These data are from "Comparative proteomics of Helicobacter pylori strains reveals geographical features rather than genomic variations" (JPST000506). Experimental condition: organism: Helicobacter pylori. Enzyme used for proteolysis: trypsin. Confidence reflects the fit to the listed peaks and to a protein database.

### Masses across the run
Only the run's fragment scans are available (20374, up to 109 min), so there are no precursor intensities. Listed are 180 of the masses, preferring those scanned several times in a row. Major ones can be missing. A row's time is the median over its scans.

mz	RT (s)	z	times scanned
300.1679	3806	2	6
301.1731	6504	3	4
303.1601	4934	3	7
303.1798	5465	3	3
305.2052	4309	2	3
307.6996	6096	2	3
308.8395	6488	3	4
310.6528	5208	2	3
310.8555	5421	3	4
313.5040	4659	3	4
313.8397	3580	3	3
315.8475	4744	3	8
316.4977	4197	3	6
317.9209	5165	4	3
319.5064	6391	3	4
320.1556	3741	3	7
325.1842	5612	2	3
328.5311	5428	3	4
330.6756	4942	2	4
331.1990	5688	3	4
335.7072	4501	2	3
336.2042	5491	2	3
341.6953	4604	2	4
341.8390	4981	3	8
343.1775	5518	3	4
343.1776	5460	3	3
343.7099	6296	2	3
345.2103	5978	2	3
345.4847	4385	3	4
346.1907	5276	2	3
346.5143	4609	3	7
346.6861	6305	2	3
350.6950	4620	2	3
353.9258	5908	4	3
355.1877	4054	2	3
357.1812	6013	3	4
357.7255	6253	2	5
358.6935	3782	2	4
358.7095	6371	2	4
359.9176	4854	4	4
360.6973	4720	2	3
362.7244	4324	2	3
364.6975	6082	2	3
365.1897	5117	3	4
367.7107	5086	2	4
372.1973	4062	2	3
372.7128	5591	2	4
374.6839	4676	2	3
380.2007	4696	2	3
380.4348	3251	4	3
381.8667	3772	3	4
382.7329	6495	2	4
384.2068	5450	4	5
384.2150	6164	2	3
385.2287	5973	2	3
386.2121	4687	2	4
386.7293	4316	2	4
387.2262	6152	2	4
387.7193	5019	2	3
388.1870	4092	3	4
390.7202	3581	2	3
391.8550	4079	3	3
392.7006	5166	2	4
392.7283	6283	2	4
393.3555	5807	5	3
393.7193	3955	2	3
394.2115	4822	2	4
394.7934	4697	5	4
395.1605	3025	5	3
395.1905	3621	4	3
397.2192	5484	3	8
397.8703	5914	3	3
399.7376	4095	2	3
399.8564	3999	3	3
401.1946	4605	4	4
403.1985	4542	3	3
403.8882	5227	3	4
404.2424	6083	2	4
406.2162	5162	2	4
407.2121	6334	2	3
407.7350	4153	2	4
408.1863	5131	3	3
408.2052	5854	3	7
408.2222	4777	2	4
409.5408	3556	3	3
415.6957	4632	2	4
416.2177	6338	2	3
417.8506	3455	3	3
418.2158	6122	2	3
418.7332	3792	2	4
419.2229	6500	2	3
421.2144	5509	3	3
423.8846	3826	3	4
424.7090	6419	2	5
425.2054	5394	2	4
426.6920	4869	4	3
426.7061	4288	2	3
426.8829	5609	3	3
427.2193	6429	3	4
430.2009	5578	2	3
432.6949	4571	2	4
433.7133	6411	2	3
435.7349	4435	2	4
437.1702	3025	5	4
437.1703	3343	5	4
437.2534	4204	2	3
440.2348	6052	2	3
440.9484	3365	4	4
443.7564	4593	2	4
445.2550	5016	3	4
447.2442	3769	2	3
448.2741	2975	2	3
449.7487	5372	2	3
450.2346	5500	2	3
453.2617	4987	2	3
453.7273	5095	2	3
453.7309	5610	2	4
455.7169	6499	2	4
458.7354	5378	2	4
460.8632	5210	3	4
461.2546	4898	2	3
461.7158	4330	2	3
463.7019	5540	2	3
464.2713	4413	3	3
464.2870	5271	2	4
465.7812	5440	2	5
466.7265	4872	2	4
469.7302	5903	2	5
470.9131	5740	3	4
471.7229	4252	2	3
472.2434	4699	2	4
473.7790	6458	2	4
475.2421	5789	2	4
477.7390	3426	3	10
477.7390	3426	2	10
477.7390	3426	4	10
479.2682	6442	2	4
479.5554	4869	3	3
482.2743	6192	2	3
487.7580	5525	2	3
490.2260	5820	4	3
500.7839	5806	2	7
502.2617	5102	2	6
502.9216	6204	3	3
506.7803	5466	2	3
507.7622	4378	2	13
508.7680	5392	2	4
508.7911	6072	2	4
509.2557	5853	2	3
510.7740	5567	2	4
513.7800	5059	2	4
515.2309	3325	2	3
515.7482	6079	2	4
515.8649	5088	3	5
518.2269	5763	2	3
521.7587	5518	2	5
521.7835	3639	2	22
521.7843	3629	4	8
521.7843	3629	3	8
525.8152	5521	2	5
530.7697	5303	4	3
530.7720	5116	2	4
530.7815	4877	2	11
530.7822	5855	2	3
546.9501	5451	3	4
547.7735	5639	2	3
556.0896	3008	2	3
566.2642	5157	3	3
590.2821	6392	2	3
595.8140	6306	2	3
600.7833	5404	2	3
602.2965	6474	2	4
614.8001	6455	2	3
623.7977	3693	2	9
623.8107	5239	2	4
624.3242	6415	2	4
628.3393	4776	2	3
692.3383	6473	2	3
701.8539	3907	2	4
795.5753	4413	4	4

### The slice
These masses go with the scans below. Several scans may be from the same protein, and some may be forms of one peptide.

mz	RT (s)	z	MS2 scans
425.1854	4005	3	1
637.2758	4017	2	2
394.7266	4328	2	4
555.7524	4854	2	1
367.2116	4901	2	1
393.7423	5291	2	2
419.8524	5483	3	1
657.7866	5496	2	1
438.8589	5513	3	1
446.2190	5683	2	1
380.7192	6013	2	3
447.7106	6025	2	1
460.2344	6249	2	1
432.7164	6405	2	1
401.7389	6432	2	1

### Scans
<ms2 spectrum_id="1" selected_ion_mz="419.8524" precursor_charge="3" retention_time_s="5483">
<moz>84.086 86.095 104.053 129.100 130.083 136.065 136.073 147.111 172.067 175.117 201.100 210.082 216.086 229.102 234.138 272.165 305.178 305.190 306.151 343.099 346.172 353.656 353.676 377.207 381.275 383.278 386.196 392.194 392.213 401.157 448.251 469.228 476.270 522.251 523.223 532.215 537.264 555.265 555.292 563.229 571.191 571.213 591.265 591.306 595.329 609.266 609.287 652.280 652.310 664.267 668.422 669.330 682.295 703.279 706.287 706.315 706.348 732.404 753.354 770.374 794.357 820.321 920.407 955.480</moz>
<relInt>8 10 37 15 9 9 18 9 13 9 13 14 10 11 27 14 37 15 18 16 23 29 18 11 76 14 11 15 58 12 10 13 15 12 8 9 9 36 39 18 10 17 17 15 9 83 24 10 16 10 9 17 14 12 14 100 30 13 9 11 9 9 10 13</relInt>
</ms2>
Fragment annotation: 392.21 [y4], 104.05 [Imm-M], 305.18 [y3], 136.07 [Imm-Y], 669.33 [y6], 129.10 [y1-H2O], 469.23 [y9-H2O^2], 703.28 [b7], 770.37 [y7], 147.11 [y1], 537.26 [y5-H2O], 753.35 [y7-NH3]
Putative peptide: GNMGQTNYSASK
Confidence in the match: 99%

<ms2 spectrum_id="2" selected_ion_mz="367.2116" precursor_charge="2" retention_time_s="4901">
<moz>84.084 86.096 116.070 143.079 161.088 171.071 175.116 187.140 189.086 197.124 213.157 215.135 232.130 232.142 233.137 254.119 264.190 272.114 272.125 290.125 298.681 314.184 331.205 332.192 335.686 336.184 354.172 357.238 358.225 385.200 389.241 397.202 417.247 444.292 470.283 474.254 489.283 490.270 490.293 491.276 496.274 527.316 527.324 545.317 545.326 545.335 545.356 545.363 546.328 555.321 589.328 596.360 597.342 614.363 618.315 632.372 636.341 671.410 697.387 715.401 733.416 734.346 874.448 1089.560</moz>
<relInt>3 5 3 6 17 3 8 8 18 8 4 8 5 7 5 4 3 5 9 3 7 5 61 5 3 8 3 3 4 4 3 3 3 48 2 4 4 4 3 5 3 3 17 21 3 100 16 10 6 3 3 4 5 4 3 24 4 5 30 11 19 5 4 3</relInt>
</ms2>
Fragment annotation: 545.34 [y5], 331.21 [y3], 444.29 [y4], 632.37 [y6], 733.42 [precursor], 189.09 [b2], 527.32 [y5-H2O], 161.09 [a2], 272.13 [b3-H2O], 215.14 [internal TI], 175.12 [y1], 232.14 [y2], 86.10 [Imm-L/I], 314.18 [y3-NH3], 385.20 [b4-H2O], 213.16 [internal IV], 614.36 [y6-H2O]
Putative peptide: TSTIVGR
Confidence in the match: 99%

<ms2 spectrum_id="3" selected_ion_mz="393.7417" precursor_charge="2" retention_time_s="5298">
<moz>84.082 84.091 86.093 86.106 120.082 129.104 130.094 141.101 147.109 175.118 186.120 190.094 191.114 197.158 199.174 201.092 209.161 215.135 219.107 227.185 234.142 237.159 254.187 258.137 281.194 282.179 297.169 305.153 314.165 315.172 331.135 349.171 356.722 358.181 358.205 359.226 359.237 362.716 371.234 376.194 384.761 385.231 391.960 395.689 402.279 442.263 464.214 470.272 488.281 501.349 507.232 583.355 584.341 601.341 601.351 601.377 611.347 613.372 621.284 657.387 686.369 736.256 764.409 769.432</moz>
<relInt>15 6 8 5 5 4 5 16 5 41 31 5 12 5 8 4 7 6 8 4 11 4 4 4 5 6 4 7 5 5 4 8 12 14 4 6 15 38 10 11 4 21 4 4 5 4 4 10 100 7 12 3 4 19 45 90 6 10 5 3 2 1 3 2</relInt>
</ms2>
Fragment annotation: none
Putative peptide: unassigned

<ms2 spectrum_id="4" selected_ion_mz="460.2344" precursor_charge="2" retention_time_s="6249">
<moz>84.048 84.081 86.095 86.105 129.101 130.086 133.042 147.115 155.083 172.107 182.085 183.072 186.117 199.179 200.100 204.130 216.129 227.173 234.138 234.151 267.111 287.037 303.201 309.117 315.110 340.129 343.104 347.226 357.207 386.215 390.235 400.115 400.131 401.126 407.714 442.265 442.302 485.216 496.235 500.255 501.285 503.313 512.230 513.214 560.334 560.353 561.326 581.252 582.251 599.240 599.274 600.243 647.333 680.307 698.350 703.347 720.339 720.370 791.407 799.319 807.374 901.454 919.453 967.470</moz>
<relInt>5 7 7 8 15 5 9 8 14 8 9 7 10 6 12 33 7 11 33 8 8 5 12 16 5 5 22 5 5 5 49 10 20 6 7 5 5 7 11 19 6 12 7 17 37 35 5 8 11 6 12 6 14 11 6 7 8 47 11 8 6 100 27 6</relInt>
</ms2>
Fragment annotation: 390.24 [y4], 720.37 [y7], 560.33 [y6], 343.10 [b3-NH3], 400.13 [b4-NH3], 513.21 [b5-NH3], 129.10 [y1-H2O], 200.10 [b2], 503.31 [y5], 303.20 [y3], 791.41 [y8], 133.04 [Imm-C(cam)], 147.12 [y1], 172.11 [a2], 84.08 [Imm-K-NH3], 86.10 [Imm-L/I], 512.23 [b5-H2O], 703.35 [y7-NH3], 600.24 [b6-NH3], 130.09 [y1-NH3]
Putative peptide: QAC[Carbamidomethyl]GLSVGK
Confidence in the match: 99%

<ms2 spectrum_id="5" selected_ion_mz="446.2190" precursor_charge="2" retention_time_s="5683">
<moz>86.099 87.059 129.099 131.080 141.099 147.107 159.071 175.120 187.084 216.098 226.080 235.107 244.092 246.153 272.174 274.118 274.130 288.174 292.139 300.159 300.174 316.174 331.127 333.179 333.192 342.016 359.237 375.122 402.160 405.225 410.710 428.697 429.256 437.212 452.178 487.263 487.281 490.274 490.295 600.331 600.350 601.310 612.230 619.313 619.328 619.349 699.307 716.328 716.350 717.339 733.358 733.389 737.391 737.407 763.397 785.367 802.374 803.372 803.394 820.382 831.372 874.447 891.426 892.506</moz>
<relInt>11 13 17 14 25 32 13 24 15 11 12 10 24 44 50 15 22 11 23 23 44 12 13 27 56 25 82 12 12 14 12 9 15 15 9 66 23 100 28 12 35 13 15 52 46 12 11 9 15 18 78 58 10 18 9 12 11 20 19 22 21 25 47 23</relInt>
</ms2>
Fragment annotation: 490.27 [y4], 359.24 [y3], 733.36 [y6], 891.43 [precursor], 619.33 [y5], 246.15 [y2], 175.12 [y1], 820.38 [y7], 803.37 [y7-NH3], 716.35 [y6-NH3], 437.21 [precursor-H2O^2], 131.08 [a2], 601.31 [y5-H2O], 402.16 [b4], 410.71 [y7^2], 699.31 [b7-H2O], 86.10 [Imm-L/I], 802.37 [y7-H2O]
Putative peptide: ASNEMIAR
Confidence in the match: 99%

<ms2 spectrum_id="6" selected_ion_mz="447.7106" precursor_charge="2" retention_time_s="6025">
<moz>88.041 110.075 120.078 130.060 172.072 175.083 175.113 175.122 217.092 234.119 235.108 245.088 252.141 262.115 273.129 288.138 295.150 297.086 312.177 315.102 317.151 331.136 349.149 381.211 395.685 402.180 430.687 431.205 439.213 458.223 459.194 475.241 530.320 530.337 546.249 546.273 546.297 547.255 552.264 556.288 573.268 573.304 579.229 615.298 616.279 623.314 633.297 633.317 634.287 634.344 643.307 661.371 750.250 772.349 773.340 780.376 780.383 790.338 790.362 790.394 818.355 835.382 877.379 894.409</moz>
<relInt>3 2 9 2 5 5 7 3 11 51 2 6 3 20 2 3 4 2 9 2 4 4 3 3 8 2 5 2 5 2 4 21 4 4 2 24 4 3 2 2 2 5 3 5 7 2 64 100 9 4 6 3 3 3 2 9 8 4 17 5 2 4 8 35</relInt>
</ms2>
Fragment annotation: 633.32 [y5], 546.27 [y4], 475.24 [y3], 262.12 [b2], 312.18 [y2], 120.08 [Imm-F], 780.38 [y6], 616.28 [y5-NH3], 245.09 [b2-NH3], 615.30 [y5-H2O], 331.14 [b3-H2O], 295.15 [y2-NH3], 459.19 [internal SAYH], 175.12 [y1], 349.15 [b3], 458.22 [y3-NH3], 402.18 [b4-H2O]
Putative peptide: NFSAYHR
Confidence in the match: 99%

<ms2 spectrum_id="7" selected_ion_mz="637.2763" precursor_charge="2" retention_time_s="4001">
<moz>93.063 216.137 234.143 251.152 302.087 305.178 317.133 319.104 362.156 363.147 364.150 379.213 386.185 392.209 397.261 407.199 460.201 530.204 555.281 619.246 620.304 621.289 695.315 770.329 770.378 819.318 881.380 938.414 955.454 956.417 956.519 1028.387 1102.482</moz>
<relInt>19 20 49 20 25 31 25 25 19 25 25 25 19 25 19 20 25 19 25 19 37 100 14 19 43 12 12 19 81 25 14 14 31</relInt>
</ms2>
Relative to scan 1, this peptide measures about 16.00 Da heavier. Recurring here: scan 1's y3, y4 and y7.
Fragment annotation: 955.45 [y9], 234.14 [y2], 770.38 [y7], 305.18 [y3], 1102.48 [y10], 319.10 [b3], 392.21 [y4], 555.28 [y5], 216.14 [y2-H2O], 938.41 [y9-NH3]
Putative peptide: GNM[Oxidation]GQTNYSASK
Confidence in the match: 99%

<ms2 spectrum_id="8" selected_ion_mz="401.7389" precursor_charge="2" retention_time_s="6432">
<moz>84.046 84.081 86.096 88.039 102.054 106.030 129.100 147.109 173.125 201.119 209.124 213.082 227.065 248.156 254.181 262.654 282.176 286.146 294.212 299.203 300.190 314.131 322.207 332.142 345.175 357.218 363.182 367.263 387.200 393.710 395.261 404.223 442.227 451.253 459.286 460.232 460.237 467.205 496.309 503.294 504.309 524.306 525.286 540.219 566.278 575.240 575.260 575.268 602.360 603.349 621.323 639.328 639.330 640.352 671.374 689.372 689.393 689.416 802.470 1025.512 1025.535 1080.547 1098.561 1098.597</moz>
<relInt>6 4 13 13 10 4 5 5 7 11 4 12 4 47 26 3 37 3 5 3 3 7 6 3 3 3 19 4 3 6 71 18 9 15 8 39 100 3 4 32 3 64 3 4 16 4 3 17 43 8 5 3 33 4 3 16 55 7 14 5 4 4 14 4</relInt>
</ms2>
Fragment annotation: 689.39 [y6], 602.36 [y5], 282.18 [b3-H2O], 503.29 [y4], 404.22 [y3], 86.10 [Imm-L/I], 387.20 [y3-NH3], 300.19 [b3], 671.37 [y6-H2O], 286.15 [y2-NH3]
Putative peptide: ISVVTQR
Confidence in the match: 95%

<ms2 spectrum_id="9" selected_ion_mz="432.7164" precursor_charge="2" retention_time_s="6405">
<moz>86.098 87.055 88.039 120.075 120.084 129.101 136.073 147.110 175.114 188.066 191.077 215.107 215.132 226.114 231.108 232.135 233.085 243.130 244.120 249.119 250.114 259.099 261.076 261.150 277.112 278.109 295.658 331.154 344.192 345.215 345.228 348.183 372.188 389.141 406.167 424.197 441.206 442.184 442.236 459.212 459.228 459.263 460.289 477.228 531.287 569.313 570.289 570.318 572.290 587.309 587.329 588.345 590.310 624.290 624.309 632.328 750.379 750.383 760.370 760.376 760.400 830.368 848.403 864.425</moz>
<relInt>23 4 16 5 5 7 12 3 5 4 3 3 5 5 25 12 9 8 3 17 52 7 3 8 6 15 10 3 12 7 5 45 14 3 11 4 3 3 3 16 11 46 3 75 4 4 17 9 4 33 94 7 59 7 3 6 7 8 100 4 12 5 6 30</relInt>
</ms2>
Fragment annotation: 587.33 [y5], 250.11 [a2], 459.26 [y4], 864.43 [precursor], 86.10 [Imm-L/I], 570.29 [y5-NH3], 278.11 [b2], 232.14 [y2], 136.07 [Imm-Y], 406.17 [b3], 750.38 [y6], 345.23 [y3], 175.11 [y1], 87.06 [a1], 424.20 [precursor-NH3^2], 442.24 [y4-NH3], 389.14 [b3-NH3]
Putative peptide: NYQNLGR
Confidence in the match: 98%

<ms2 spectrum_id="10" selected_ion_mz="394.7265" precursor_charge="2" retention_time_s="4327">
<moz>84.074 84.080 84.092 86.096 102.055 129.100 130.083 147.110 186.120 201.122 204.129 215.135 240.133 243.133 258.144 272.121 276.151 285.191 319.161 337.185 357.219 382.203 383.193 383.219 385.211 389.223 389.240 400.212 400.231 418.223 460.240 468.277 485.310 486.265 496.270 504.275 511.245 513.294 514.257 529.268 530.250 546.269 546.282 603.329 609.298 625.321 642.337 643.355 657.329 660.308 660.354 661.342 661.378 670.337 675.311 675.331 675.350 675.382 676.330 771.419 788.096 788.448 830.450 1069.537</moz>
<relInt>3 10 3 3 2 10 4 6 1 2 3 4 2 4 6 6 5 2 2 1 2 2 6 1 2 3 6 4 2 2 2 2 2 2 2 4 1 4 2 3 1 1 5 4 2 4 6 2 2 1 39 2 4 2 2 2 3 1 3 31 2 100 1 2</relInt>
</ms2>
Fragment annotation: 660.35 [y6], 84.08 [Imm-K-NH3], 129.10 [y1-H2O], 147.11 [y1], 272.12 [internal GVD], 383.19 [b4-NH3], 389.24 [y3], 642.34 [b6], 258.14 [y2-H2O], 276.15 [y2], 400.21 [b4], 513.29 [b5], 130.08 [y1-NH3], 625.32 [b6-NH3], 603.33 [y5], 86.10 [Imm-L/I], 496.27 [b5-NH3], 285.19 [b3], 382.20 [b4-H2O], 186.12 [b2]
Putative peptide: KGVDIEK
Confidence in the match: 90%
Other possibilities: KGVDLEK, probability 10%

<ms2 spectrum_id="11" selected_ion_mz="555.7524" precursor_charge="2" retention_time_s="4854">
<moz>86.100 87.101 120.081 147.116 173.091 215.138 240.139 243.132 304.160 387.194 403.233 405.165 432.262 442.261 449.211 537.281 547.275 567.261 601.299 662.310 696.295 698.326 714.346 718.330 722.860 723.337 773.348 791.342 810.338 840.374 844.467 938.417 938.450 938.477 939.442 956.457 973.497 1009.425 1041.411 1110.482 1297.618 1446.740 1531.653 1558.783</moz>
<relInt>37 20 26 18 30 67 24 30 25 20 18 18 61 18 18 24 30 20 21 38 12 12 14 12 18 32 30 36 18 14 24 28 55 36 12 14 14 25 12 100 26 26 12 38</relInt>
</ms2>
Fragment annotation: 432.26 [y3], 662.31 [y5], 791.34 [y6], 173.09 [b2], 547.28 [y4], 773.35 [y6-H2O], 938.42 [y7], 120.08 [Imm-F], 147.12 [y1], 449.21 [b4]
Putative peptide: TAFEN[Deamidated]DERK
Confidence in the match: 99%

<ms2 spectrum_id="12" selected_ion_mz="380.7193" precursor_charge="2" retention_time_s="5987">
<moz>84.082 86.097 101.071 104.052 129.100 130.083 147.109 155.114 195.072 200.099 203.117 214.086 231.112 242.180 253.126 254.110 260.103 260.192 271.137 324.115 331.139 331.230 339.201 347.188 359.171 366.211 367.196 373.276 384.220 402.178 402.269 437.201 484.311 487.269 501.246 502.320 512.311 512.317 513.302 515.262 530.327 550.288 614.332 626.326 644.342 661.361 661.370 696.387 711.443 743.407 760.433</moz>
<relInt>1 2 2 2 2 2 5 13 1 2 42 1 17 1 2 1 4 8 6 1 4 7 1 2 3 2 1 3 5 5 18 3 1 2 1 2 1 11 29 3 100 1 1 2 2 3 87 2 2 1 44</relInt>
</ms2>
Fragment annotation: 530.33 [y5], 661.37 [y6], 760.43 [precursor], 203.12 [a2], 513.30 [y5-NH3], 402.27 [y4], 231.11 [b2], 260.19 [y2], 331.23 [y3], 271.14 [internal QAA], 147.11 [y1], 402.18 [internal MQAA], 384.22 [internal QAAL], 260.10 [internal MQ], 331.14 [internal MQA], 359.17 [b3], 644.34 [y6-NH3], 86.10 [Imm-L/I], 129.10 [y1-H2O], 101.07 [Imm-Q], 104.05 [Imm-M], 501.25 [b5], 614.33 [b6]
Putative peptide: VMQAALK
Confidence in the match: 99%

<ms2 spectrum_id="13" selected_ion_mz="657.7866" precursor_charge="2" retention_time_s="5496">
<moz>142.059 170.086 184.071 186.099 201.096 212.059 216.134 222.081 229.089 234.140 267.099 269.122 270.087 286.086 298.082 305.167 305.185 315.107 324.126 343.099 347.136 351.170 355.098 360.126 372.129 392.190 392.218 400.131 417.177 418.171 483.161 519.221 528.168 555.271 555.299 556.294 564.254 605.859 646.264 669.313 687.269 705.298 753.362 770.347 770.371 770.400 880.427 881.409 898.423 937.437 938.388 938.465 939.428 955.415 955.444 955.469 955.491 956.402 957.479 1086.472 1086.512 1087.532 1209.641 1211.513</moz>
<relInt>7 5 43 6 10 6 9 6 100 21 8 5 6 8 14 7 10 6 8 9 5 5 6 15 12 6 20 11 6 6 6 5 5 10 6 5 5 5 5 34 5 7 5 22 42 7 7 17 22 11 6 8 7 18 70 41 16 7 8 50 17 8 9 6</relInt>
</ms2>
Compared with scan 1, this peptide measures about 57.02 Da heavier. Shared peaks include scan 1's y3, y4 and y7.
Fragment annotation: 229.09 [b2], 955.44 [y9], 1086.47 [y10], 770.37 [y7], 669.31 [y6], 898.42 [y8], 392.22 [y4], 881.41 [y8-NH3], 937.44 [y9-H2O], 400.13 [b4-NH3], 201.10 [a2], 305.19 [y3], 555.27 [y5], 216.13 [y2-H2O], 880.43 [y8-H2O], 418.17 [internal MGQT], 646.26 [b6]
Putative peptide: [Carbamidomethyl]-GNMGQTNYSASK
Confidence in the match: 70%
Other possibilities: something else, probability 30%

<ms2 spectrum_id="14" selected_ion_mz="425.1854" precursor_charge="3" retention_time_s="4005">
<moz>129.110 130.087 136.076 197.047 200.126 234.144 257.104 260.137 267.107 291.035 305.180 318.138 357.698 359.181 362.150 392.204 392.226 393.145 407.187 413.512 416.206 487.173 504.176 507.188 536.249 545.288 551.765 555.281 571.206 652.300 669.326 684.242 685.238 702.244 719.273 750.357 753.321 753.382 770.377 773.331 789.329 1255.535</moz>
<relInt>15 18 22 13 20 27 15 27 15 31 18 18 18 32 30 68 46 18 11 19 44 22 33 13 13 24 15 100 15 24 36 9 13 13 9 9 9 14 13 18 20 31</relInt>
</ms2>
Same neutral mass as scan 7, in a different charge state and at about the same time. Shared peaks include scan 7's y2, y3, y5 and y7.
Fragment annotation: 555.28 [y5], 669.33 [y6], 234.14 [y2], 652.30 [y6-NH3], 136.08 [Imm-Y], 305.18 [y3], 130.09 [y1-NH3], 702.24 [b7-NH3], 770.38 [y7], 719.27 [b7]
Putative peptide: GNM[Oxidation]GQTNYSASK
Confidence in the match: 90%

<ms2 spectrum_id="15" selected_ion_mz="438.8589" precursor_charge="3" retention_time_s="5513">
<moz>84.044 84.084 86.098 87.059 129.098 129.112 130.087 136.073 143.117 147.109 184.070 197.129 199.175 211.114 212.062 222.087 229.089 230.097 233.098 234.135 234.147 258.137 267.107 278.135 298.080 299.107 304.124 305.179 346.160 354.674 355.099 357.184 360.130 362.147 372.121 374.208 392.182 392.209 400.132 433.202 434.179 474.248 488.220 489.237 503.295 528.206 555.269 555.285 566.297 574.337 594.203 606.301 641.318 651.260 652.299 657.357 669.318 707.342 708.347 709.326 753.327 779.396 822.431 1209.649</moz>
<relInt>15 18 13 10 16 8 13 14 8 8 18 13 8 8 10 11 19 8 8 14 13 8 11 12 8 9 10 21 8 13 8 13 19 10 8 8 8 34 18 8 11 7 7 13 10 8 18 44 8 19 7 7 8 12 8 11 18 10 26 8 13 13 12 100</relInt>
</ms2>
Against scan 1, the neutral mass is about 57.02 Da heavier. The peaks in common include that scan's y1, y3, y4 and y6.
Fragment annotation: 555.29 [y5], 392.21 [y4], 305.18 [y3], 229.09 [b2], 360.13 [b3], 400.13 [b4-NH3], 669.32 [y6], 84.04 [Imm-Q-NH3], 136.07 [Imm-Y], 130.09 [y1-NH3], 234.15 [y2], 753.33 [y7-NH3], 278.14 [y5^2], 212.06 [b2-NH3], 147.11 [y1], 374.21 [y4-H2O], 652.30 [y6-NH3]
Putative peptide: [Carbamidomethyl]-GNMGQTNYSASK
Confidence in the match: 70%
Other possibilities: something else, probability 30%

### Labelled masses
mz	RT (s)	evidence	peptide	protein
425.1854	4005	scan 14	GNM[Oxidation]GQTNYSASK	fabG
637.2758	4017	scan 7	GNM[Oxidation]GQTNYSASK	fabG
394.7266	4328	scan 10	KGVDIEK	rpsC
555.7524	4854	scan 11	TAFEN[Deamidated]DERK	Short-chain dehydrogenase/reductase (A0A496JBK3)
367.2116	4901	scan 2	TSTIVGR	DNA 3'-5' helicase (A0ABD7CCD3)
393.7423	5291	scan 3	not assigned	-
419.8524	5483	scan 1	GNMGQTNYSASK	fabG
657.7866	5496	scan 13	[Carbamidomethyl]-GNMGQTNYSASK (uncertain)	fabG, if the peptide is right
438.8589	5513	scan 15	[Carbamidomethyl]-GNMGQTNYSASK (uncertain)	fabG, if the peptide is right
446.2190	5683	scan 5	ASNEMIAR	DNA 3'-5' helicase (A0ABD7CCD3)
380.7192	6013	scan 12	VMQAALK	rpsC
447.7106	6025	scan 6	NFSAYHR	ABC transporter ATP-binding protein (A0AAW9KD54)
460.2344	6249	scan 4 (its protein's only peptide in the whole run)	QAC[Carbamidomethyl]GLSVGK	Single-stranded-DNA-specific exonuclease RecJ (A0AB36KG21) (rests on one peptide)
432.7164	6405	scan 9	NYQNLGR	DNA 3'-5' helicase (A0ABD7CCD3)
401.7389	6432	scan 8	ISVVTQR	ABC transporter permease (A0ABD6QX55)

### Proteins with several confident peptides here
- Scans 2, 5 and 9: 3 peptides of DNA 3'-5' helicase (HGK51_04425, A0ABD7CCD3). These scans cover residues 33-39, 62-69 and 561-567 of its 676 residues.
- Scans 10 and 12: 2 peptides of Small ribosomal subunit protein uS3 (rpsC, Q9ZJR9). These scans cover residues 80-86 and 137-143 of its 234 residues.